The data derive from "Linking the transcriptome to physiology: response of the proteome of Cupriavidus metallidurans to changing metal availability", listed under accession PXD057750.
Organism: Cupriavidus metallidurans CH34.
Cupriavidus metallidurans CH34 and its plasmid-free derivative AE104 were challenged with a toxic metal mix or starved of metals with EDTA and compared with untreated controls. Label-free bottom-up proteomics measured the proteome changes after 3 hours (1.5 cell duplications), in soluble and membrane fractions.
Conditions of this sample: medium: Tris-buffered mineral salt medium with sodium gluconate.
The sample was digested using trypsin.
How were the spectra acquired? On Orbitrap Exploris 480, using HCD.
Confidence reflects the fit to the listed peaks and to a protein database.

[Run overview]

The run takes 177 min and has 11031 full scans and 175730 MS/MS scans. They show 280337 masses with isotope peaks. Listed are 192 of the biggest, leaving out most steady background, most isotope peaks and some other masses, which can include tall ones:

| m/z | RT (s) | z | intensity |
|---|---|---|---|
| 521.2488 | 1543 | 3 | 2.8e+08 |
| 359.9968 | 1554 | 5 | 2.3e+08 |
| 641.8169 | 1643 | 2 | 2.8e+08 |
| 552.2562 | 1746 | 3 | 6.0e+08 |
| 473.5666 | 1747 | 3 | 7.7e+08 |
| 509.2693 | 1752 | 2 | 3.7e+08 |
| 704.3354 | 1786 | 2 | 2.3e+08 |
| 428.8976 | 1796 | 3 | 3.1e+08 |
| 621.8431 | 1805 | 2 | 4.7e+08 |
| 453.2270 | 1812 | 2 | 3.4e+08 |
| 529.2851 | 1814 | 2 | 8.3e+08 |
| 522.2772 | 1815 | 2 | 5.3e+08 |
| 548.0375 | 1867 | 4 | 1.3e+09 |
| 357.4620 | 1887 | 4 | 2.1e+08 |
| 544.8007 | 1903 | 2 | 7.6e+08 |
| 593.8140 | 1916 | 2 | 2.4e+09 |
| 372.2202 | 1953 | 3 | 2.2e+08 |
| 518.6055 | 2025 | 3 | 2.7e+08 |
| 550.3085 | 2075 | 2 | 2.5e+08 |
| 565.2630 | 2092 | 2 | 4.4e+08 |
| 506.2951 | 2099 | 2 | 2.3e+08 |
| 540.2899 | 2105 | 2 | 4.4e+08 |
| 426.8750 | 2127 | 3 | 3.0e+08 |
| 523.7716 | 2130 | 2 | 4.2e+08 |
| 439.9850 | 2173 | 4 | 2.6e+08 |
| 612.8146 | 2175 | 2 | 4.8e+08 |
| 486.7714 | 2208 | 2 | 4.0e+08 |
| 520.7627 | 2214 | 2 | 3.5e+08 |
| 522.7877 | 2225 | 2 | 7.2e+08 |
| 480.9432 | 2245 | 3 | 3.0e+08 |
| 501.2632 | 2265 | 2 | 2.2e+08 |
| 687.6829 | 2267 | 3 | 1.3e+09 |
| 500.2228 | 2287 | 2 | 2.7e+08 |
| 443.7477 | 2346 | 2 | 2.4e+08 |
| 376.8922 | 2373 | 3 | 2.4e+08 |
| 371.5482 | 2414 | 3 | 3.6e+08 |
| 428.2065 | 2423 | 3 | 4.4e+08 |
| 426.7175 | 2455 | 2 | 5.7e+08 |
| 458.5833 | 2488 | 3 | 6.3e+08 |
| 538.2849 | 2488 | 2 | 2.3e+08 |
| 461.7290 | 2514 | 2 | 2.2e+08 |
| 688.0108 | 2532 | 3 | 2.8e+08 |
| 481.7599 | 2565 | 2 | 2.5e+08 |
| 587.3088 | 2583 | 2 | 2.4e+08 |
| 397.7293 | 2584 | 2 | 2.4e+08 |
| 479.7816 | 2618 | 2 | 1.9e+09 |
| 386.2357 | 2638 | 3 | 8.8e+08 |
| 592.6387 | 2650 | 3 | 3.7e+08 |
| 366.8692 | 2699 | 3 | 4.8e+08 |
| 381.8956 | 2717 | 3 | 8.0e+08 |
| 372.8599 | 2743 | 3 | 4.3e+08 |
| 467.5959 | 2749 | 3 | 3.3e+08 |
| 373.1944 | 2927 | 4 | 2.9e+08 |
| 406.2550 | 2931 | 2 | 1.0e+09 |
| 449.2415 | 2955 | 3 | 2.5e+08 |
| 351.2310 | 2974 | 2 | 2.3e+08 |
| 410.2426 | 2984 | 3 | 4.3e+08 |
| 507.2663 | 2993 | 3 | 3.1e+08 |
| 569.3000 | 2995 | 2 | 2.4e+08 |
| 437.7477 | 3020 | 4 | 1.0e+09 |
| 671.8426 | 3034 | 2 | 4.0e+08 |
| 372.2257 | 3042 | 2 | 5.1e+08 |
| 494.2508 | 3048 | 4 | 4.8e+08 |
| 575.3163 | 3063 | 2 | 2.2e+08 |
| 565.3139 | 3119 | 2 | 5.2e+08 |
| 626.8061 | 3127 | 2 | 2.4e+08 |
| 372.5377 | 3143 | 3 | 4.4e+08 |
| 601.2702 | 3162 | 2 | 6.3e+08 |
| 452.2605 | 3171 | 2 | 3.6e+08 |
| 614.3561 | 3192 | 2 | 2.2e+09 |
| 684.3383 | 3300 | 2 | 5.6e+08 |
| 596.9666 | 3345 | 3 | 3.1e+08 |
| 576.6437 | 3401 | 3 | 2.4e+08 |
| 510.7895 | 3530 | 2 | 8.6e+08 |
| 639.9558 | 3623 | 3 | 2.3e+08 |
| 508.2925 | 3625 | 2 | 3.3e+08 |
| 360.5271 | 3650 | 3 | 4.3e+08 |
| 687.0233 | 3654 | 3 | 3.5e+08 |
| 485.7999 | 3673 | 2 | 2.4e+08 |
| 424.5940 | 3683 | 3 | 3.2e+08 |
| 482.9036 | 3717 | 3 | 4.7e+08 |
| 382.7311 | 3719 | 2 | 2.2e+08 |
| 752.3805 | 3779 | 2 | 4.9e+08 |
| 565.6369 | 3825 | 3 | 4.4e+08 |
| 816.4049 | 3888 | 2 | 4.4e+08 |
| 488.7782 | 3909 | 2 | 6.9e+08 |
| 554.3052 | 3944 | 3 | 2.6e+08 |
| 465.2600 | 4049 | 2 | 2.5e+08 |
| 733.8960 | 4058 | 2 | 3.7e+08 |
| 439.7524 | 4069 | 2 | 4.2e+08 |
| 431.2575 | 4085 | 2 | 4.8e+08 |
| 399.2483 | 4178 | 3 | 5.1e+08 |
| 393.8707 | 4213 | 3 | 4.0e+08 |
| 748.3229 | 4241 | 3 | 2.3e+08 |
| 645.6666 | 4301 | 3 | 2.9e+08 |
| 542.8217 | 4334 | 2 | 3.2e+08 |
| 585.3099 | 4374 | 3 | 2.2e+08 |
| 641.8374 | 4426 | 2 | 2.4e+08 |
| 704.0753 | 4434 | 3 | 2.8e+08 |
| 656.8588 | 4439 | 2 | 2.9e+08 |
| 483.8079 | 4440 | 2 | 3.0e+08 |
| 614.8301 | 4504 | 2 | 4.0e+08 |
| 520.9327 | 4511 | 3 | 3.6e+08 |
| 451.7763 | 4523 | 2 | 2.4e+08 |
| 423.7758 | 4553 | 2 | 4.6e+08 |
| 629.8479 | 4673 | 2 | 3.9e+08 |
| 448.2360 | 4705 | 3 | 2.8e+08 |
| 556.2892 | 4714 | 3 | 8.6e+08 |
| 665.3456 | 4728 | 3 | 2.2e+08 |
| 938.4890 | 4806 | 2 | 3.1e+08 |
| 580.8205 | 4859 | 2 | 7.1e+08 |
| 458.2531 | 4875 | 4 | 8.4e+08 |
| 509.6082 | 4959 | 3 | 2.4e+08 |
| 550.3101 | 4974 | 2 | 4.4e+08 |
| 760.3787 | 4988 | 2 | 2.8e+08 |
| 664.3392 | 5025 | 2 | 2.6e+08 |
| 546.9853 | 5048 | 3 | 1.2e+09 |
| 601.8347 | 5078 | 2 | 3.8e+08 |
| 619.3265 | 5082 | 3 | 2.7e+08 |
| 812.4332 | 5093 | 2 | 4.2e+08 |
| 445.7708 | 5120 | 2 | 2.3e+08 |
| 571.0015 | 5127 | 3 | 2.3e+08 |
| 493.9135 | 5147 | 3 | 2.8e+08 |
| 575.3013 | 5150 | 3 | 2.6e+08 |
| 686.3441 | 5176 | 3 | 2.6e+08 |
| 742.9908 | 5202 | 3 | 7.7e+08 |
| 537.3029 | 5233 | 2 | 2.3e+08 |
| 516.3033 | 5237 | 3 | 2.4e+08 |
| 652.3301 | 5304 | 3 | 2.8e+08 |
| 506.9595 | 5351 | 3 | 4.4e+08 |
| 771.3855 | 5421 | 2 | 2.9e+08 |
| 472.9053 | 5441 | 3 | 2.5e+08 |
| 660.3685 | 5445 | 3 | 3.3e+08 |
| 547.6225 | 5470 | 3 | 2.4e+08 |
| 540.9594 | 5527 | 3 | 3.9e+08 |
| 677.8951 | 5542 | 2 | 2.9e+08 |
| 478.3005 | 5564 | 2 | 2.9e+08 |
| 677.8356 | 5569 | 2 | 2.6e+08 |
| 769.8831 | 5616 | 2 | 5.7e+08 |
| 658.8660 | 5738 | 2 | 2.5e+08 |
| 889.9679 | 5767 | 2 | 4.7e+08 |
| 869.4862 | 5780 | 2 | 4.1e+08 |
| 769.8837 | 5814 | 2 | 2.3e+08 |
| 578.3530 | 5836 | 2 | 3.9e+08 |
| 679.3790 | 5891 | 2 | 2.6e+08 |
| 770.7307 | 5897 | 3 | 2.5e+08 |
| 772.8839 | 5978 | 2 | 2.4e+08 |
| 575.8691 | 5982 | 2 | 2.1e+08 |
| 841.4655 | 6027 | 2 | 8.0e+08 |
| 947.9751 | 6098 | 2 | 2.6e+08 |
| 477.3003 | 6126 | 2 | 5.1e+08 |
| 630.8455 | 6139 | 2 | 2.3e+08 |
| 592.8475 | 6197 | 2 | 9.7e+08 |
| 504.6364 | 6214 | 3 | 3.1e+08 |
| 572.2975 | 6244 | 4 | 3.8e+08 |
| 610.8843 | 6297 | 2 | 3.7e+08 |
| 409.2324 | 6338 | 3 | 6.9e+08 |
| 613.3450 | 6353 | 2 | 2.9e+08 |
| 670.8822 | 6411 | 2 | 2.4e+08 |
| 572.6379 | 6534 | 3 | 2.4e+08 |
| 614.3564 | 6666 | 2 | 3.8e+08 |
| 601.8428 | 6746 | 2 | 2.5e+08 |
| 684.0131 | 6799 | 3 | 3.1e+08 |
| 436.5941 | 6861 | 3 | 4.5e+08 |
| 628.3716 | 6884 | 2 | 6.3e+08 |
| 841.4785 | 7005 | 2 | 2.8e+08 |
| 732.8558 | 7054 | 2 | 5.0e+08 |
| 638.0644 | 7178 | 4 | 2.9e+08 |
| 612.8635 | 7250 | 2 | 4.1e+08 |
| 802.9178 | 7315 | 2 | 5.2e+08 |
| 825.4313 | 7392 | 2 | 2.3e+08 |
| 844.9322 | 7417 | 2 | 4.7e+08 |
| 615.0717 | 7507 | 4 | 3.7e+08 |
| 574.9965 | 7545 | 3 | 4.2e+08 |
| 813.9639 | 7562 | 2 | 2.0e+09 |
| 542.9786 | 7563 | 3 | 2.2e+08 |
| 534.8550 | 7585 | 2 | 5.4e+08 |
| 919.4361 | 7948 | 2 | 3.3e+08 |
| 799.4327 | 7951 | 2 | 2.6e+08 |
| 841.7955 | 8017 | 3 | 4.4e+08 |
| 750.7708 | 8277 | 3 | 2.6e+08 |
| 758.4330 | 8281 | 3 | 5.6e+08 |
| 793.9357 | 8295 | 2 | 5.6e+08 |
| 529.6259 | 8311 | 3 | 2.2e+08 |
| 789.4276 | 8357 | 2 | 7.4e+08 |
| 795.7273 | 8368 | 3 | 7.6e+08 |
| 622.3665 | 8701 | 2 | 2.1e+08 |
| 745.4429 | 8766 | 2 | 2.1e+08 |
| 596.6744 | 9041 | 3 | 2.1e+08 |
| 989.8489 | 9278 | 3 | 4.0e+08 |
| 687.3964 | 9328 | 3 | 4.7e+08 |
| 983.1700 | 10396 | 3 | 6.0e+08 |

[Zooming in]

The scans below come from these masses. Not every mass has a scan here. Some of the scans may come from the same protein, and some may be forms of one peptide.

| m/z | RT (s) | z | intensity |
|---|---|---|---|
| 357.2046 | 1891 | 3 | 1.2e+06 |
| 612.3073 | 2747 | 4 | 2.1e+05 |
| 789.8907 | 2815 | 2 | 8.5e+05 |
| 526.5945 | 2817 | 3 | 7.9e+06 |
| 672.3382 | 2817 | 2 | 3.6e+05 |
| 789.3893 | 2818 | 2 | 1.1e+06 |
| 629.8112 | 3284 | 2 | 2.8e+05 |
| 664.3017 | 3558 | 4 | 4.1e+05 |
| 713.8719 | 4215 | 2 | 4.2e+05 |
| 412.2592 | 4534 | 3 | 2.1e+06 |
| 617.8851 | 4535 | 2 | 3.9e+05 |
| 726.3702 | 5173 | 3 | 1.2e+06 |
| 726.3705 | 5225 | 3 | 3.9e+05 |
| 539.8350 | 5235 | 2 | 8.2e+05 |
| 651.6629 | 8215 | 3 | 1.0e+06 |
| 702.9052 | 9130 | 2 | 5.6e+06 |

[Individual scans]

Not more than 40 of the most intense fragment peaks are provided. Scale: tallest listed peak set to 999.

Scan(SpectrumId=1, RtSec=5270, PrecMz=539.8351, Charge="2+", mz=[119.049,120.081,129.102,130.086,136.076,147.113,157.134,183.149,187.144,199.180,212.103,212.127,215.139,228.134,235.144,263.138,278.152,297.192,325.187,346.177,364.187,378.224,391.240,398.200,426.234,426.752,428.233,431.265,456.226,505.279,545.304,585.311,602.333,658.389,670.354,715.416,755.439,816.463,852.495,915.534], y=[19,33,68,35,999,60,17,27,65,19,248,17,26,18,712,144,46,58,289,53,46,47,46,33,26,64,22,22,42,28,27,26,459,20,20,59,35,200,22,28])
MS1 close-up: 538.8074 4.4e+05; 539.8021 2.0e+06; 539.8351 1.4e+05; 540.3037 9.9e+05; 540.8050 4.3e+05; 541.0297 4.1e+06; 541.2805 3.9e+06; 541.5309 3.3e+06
Marked peaks: 545.304 is y5, 658.389 is y6 +L, 755.439 is y7 +P, 378.224 is y7^2, 852.495 is y8 +P, 426.752 is y8^2, 199.180 is a2
Candidates, best first:
1) LIPPLGAEIR (fairly confident)
Likely co-fragmented peptide: YVTLPNIMK/2 at m/z 539.80, with 147.113 is y1, 263.138 is b2, 278.152 is y2, 364.187 is b3, 391.240 is y3, 505.279 is y4, 602.333 is y5, 715.416 is y6, 816.463 is y7, 915.534 is y8

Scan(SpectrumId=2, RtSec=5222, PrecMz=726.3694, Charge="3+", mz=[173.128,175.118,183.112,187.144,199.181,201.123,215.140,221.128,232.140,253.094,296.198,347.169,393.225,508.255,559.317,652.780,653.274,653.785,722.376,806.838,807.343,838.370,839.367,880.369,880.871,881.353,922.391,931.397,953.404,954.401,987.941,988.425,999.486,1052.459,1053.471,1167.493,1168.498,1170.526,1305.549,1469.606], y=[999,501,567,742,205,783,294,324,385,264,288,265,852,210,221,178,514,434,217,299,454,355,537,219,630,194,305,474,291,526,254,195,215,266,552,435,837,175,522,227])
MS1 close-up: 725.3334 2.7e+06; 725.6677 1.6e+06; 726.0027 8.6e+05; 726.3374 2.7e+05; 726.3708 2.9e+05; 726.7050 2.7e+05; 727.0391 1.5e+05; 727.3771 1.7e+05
Marked peaks: 175.118 is y1 +R, 232.140 is y2 +G, 347.169 is y3 +N[+0.9840], 559.317 is y5 +LV, 722.376 is y6 +Y, 999.486 is y8 +YN, 199.181 is a2
Candidates, best first:
1) LLTSQGPAAPGGQYNYLVN[+0.9840]GR (fairly confident)

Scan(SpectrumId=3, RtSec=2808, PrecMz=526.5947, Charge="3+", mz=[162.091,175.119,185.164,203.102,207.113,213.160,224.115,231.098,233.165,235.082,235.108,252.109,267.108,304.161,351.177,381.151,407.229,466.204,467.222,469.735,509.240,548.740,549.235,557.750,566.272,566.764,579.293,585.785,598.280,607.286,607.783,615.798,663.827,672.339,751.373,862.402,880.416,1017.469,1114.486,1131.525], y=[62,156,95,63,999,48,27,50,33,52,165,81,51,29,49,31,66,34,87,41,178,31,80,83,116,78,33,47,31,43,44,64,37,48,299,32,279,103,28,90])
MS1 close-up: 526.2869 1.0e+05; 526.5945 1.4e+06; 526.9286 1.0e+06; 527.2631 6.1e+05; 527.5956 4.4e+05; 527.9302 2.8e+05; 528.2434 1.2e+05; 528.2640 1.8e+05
Marked peaks: 175.119 is y1 +R, 304.161 is y2 +E, 467.222 is y3 +Y, 751.373 is y6 +GQV, 880.416 is y7 +E, 1017.469 is y8 +H, 509.240 is y8^2, 1131.525 is y9 +N, 615.798 is y10^2 +V, 672.339 is y11^2 +I, 235.108 is b2 +SF, 862.402 is y7-18, 1114.486 is y9-17, 557.750 is y9-17^2, 607.286 is y10-17^2, 663.827 is y11-17^2, 207.113 is a2, 185.164 is internal-IV-28, 213.160 is internal-IV, 224.115 is internal-NH-28, 252.109 is internal-NH, 267.108 is internal-HE, 351.177 is internal-VNH, 381.151 is internal-NHE, 607.783 is y10-17^2 iso1
Candidates, best first:
1) SFIVNHEGQVYER (confident)

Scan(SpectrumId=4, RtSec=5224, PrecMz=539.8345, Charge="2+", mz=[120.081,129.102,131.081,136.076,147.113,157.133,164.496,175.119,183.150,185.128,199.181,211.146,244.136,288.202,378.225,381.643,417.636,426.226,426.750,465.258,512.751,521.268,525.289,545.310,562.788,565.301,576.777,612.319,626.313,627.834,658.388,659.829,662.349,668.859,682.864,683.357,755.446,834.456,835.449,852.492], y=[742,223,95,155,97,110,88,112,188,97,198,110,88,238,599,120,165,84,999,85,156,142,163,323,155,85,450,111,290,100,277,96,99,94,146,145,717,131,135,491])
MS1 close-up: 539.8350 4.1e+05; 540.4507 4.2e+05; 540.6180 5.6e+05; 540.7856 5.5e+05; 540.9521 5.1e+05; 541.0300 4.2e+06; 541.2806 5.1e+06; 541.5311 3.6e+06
Same precursor as scan 1. Recurring here: that scan's y6, y7, y7^2, y8 and y8^2.
Marked peaks: 175.119 is y1 +R, 288.202 is y2 +I, 658.388 is y6, 755.446 is y7 +P, 378.225 is y7^2, 852.492 is y8 +P, 426.750 is y8^2, 199.181 is a2, 183.150 is internal-IP-28, 211.146 is internal-IP, 565.301 is internal-PPLGAE
Candidates, best first:
1) LIPPLGAEIR (confident)

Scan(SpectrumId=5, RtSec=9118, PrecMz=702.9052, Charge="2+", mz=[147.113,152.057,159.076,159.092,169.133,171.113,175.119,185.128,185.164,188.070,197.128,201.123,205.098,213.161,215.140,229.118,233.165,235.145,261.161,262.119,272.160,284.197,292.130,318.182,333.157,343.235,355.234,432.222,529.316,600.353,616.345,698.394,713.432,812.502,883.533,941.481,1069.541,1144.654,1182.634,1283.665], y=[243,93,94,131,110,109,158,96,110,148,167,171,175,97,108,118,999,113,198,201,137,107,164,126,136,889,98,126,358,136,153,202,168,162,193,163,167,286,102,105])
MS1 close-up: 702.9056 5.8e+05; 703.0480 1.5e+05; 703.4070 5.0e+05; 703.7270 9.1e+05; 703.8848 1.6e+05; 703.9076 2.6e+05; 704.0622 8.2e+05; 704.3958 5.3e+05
Marked peaks: 147.113 is y1 +K, 343.235 is y3 +PV, 529.316 is y4 +W, 600.353 is y5 +A, 713.432 is y6 +L, 812.502 is y7 +V, 883.533 is y8 +A, 1144.654 is y11 +GGF, 261.161 is b2 +LF, 318.182 is b3 +G, 233.165 is a2, 169.133 is internal-PV-28, 171.113 is internal-AV, 185.128 is internal-LA, 185.164 is internal-VL-28, 197.128 is internal-PV, 205.098 is internal-FG, 213.161 is internal-VL, 262.119 is internal-FGG, 284.197 is internal-AVL, 333.157 is internal-GGFA, 355.234 is internal-AVLA, 159.092 is W immonium
Candidates, best first:
1) LFGGFAVLAWPVK (confident)

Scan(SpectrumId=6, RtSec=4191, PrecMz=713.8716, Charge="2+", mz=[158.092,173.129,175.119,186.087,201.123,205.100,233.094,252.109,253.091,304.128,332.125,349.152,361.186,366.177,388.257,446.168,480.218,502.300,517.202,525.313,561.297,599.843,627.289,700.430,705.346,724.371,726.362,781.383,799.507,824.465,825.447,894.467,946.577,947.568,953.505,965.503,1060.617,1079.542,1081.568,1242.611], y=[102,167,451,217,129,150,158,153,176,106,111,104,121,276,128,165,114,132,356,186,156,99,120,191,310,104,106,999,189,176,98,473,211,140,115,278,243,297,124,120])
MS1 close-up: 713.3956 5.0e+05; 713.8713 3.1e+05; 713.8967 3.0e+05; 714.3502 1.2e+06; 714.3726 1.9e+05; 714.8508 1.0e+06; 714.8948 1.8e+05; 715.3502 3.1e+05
Marked peaks: 175.119 is y1 +R, 525.313 is y5, 824.465 is y8 +GEL, 953.505 is y9 +E, 1081.568 is y10 +Q, 233.094 is b2 +TM, 158.092 is y1-17, 205.100 is a2, 705.346 is prec-17^2
Candidates, best first:
1) TMIQEGELPPGVR (confident)
Likely co-fragmented peptide: QGYNALGYSLADR/2 at m/z 714.35, with 186.087 is b2, 349.152 is b3, 361.186 is y3, 561.297 is y5, 781.383 is y7, 894.467 is y8, 965.503 is y9, 1079.542 is y10, 1242.611 is y11

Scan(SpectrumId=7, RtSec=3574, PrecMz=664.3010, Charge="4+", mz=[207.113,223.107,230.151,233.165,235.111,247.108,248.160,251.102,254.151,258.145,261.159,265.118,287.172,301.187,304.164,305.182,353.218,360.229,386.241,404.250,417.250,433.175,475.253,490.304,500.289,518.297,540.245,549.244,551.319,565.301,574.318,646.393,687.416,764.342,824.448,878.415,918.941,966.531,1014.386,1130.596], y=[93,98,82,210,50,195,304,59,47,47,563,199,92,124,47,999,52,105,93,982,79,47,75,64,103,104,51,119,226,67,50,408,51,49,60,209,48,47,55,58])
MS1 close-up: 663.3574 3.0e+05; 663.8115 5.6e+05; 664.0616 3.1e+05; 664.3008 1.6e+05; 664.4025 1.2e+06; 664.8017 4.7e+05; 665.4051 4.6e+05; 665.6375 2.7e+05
Marked peaks: 301.187 is y3 +PGK, 475.253 is y5 +SS, 574.318 is y6 +V, 687.416 is y7 +L, 824.448 is y8 +H, 966.531 is y10 +AA, 565.301 is y11^2 +Y, 764.342 is y22^3, 433.175 is b4-18, 265.118 is a2
Candidates, best first:
1) EYASTDHVGDGM[+15.9949]M[+15.9949]VYAAHLVSSPGK (fairly confident)

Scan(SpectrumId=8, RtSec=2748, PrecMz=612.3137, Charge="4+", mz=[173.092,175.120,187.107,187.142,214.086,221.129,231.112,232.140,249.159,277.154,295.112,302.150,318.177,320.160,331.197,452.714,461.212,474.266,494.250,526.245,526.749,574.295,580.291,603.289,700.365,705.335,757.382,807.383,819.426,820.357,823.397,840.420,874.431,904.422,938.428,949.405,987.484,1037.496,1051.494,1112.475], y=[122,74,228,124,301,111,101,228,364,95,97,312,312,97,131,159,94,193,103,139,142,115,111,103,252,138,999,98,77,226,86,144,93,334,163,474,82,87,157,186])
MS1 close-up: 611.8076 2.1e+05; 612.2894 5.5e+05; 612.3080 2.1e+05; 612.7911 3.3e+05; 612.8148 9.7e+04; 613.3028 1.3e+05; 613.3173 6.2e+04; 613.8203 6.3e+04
Marked peaks: nothing assigned
Candidates, best first: no confident match
Part of the spectrum fits: ATFM[+15.9949]GPEGVGNK/2 at m/z 612.29, with 173.092 is b2, 318.177 is y3, 320.160 is b3, 474.266 is y5, 700.365 is y7, 757.382 is y8, 904.422 is y9, 1051.494 is y10

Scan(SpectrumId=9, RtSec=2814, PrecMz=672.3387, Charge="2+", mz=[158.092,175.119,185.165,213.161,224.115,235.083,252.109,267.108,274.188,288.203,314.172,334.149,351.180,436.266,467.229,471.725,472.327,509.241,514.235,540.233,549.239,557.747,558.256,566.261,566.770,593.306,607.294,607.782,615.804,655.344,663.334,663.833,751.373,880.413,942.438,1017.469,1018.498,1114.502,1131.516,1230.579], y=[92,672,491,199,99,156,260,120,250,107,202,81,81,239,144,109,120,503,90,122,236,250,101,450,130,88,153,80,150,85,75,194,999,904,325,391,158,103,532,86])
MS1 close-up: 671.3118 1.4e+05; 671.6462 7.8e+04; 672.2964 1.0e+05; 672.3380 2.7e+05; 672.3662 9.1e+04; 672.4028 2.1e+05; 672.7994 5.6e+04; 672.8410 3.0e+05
Compared with scan 3, the neutral mass is about 234.10 Da lighter. The two peak together, so the shorter may have broken off the longer in the ion source. Recurring here: that scan's y1, y3, y6, y7, y8, y8^2, y9 and y10^2.
Marked peaks: 175.119 is y1 +R, 467.229 is y3 +YE, 751.373 is y6 +GQV, 880.413 is y7 +E, 1017.469 is y8 +H, 509.241 is y8^2, 1131.516 is y9 +N, 566.261 is y9^2, 1230.579 is y10 +V, 615.804 is y10^2, 213.161 is b2 +IV, 593.306 is b5 +NHE, 158.092 is y1-17, 1114.502 is y9-17, 557.747 is y9-17^2, 607.294 is y10-17^2, 185.165 is a2, 663.334 is prec-18^2, 663.833 is prec-17^2, 224.115 is internal-NH-28, 252.109 is internal-NH, 267.108 is internal-HE
Candidates, best first:
1) IVNHEGQVYER (confident)

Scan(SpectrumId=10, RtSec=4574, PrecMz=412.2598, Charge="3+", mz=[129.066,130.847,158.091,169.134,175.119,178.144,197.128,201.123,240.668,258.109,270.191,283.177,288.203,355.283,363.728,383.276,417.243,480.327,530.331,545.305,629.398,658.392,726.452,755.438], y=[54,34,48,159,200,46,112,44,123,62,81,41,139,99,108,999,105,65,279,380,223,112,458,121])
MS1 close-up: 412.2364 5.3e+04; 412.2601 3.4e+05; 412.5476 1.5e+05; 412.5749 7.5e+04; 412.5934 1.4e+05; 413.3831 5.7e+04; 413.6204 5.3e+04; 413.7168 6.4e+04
Against scan 1, this peptide measures about 156.10 Da heavier. Shared peaks include that scan's y5, y6 and y7.
Marked peaks: 175.119 is y1 +R, 288.203 is y2 +I, 417.243 is y3 +E, 545.305 is y5 +GA, 658.392 is y6 +L, 755.438 is y7 +P, 270.191 is b2 +RL, 383.276 is b3 +I, 480.327 is b4 +P, 240.668 is b4^2, 158.091 is y1-17, 355.283 is a3, 129.066 is internal-GA, 258.109 is internal-GAE
Candidates, best first:
1) RLIPPLGAEIR (confident)

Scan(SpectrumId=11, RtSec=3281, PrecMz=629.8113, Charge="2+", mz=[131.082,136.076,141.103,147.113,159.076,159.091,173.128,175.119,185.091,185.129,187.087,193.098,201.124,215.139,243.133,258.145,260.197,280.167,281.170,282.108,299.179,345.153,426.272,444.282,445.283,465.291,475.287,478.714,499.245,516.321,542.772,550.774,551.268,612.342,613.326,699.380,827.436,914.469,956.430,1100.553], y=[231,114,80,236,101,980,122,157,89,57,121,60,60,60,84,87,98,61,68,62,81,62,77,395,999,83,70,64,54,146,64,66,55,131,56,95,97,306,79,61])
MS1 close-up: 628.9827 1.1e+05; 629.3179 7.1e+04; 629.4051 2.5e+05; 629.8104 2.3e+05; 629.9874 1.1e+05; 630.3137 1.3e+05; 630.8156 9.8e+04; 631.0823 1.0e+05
Marked peaks: 147.113 is y1 +K, 475.287 is y4 +SIQ, 612.342 is y5 +H, 699.380 is y6 +S, 827.436 is y7 +Q, 914.469 is y8 +S, 1100.553 is y9 +W, 550.774 is y9^2, 159.076 is b2 +SA, 345.153 is b3 +W, 258.145 is y2-17, 131.082 is a2, 173.128 is internal-SI-28, 201.124 is internal-SI, 159.091 is W immonium
Candidates, best first:
1) SAWSQSHSIQK (confident)

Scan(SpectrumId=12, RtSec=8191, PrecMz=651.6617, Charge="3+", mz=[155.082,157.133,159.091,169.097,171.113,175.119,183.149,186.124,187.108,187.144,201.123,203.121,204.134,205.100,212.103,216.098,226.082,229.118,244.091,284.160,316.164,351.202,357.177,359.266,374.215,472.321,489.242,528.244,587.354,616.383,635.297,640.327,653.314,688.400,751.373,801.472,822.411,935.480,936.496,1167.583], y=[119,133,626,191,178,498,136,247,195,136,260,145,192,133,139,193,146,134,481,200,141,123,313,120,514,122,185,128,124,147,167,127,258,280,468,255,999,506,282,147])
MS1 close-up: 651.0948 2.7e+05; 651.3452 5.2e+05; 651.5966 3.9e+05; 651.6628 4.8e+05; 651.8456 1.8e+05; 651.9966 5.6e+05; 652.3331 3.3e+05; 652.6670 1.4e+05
Marked peaks: 175.119 is y1 +R, 374.215 is y3 +AQ, 489.242 is y4 +D, 751.373 is y6 +VY, 822.411 is y7 +A, 1167.583 is y10 +TML, 244.091 is b2 +NE, 357.177 is b3 +L, 226.082 is b2-18, 640.327 is b6-18, 216.098 is a2, 171.113 is internal-AV, 201.123 is internal-LS
Candidates, best first:
1) NELSTIQTMLAVYDAQR (confident)

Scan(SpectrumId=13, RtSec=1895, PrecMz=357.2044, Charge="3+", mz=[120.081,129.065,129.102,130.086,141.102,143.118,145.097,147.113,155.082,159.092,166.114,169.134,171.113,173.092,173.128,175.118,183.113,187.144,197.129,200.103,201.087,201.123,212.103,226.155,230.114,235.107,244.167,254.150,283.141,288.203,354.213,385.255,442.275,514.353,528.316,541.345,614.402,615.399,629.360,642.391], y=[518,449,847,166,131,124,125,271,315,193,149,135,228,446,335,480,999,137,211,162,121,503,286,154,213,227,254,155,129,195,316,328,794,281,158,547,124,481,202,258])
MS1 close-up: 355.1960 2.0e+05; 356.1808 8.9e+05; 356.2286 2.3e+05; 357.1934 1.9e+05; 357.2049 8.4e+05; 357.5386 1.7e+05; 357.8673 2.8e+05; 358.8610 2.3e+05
Marked peaks: nothing assigned
Candidates, best first: unidentified

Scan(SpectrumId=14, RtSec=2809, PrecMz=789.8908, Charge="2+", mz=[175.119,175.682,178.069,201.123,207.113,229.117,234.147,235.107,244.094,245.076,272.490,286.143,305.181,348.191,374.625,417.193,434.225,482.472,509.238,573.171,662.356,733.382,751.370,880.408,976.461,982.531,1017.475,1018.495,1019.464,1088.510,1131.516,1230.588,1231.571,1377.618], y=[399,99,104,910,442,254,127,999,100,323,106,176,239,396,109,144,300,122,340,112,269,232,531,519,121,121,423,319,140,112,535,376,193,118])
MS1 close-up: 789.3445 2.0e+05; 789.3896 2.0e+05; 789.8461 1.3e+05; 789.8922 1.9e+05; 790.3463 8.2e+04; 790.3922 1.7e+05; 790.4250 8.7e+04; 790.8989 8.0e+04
Marked peaks: 175.119 is y1 +R, 751.370 is y6, 880.408 is y7 +E, 1017.475 is y8 +H, 509.238 is y8^2, 1131.516 is y9 +N, 1230.588 is y10 +V, 235.107 is b2 +SF, 348.191 is b3 +I, 207.113 is a2
Candidates, best first:
1) SFIVNHEGQVYER picked at isotope +1 (confident)

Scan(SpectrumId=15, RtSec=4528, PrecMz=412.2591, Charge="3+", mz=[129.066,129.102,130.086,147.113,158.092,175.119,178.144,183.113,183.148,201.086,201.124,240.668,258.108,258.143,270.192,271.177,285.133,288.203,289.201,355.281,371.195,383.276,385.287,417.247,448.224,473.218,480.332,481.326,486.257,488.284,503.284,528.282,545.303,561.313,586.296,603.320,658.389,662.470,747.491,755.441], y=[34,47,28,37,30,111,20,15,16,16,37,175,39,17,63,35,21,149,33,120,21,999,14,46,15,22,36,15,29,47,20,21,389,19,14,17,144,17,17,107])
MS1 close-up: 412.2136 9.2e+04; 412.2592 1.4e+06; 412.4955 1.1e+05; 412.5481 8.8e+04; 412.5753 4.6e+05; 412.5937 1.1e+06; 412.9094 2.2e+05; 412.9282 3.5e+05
Same precursor as scan 10. Recurring here: scan 10's b4, b4^2, y1, y2, y3, y5, y6 and y7.
Marked peaks: 175.119 is y1 +R, 288.203 is y2 +I, 417.247 is y3 +E, 488.284 is y4 +A, 545.303 is y5 +G, 658.389 is y6 +L, 755.441 is y7 +P, 270.192 is b2 +RL, 383.276 is b3 +I, 480.332 is b4 +P, 240.668 is b4^2, 747.491 is b7 +PLG, 158.092 is y1-17, 271.177 is y2-17, 528.282 is y5-17, 355.281 is a3, 129.066 is internal-GA, 201.086 is internal-AE, 258.108 is internal-GAE, 371.195 is internal-LGAE
Candidates, best first:
1) RLIPPLGAEIR (confident)

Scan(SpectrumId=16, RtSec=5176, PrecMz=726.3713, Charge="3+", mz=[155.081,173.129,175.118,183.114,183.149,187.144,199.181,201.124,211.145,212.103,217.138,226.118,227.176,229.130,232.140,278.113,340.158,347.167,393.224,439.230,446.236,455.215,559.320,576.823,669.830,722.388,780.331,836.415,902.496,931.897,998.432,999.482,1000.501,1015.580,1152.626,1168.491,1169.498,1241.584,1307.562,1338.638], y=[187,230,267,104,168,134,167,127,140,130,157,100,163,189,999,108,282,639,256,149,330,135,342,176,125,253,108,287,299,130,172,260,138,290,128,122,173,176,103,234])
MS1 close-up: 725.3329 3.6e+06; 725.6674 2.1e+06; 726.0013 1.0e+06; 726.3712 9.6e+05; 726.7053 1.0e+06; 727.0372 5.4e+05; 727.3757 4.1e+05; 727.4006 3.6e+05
The same precursor as scan 2. Recurring here: that scan's y1, y2, y3, y5, y6 and y8.
Marked peaks: 175.118 is y1 +R, 232.140 is y2 +G, 347.167 is y3 +N[+0.9840], 446.236 is y4 +V, 559.320 is y5 +L, 722.388 is y6 +Y, 836.415 is y7 +N, 999.482 is y8 +Y, 1241.584 is y11 +GGQ, 1338.638 is y12 +P, 669.830 is y12^2, 227.176 is b2 +LL, 199.181 is a2, 155.081 is internal-GP, 212.103 is internal-PGG, 226.118 is internal-GPA, 278.113 is internal-YN, 340.158 is internal-PGGQ
Candidates, best first:
1) LLTSQGPAAPGGQYNYLVN[+0.9840]GR (confident)

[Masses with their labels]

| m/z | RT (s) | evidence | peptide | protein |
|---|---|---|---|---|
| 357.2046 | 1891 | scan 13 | not assigned | - |
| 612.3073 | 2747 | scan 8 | not assigned | - |
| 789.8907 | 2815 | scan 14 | SFIVNHEGQVYER picked at isotope +1 | DUF2950 domain-containing protein (Q1LMP9) |
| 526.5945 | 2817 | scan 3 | SFIVNHEGQVYER | DUF2950 domain-containing protein (Q1LMP9) |
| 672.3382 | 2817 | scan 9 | IVNHEGQVYER | DUF2950 domain-containing protein (Q1LMP9) |
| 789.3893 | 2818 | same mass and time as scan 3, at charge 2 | SFIVNHEGQVYER | DUF2950 domain-containing protein (Q1LMP9) |
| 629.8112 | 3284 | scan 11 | SAWSQSHSIQK | DUF2950 domain-containing protein (Q1LMP9) |
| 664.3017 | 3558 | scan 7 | EYASTDHVGDGM[+15.9949]M[+15.9949]VYAAHLVSSPGK | DUF2950 domain-containing protein (Q1LMP9) |
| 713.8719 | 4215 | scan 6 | TMIQEGELPPGVR | Transcriptional regulator (Q1LGG9) |
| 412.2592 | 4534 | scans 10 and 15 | RLIPPLGAEIR | DUF2950 domain-containing protein (Q1LMP9) |
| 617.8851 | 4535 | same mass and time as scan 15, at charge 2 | RLIPPLGAEIR | DUF2950 domain-containing protein (Q1LMP9) |
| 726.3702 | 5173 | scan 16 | LLTSQGPAAPGGQYNYLVN[+0.9840]GR | DUF2950 domain-containing protein (Q1LMP9) |
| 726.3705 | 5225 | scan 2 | LLTSQGPAAPGGQYNYLVN[+0.9840]GR | DUF2950 domain-containing protein (Q1LMP9) |
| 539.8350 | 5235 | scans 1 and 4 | LIPPLGAEIR | DUF2950 domain-containing protein (Q1LMP9) |
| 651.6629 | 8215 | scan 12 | NELSTIQTMLAVYDAQR | DUF2950 domain-containing protein (Q1LMP9) |
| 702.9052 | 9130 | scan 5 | LFGGFAVLAWPVK | DUF2950 domain-containing protein (Q1LMP9) |

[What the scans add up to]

- Scans 1, 2, 3, 4, 5, 7, 9, 10, 11, 12, 14, 15 and 16: 9 peptides of DUF2950 domain-containing protein (Rmet_1696, Q1LMP9). These scans cover residues 67-77, 82-92, 139-180, 221-254 and 262-274 of its 304 residues.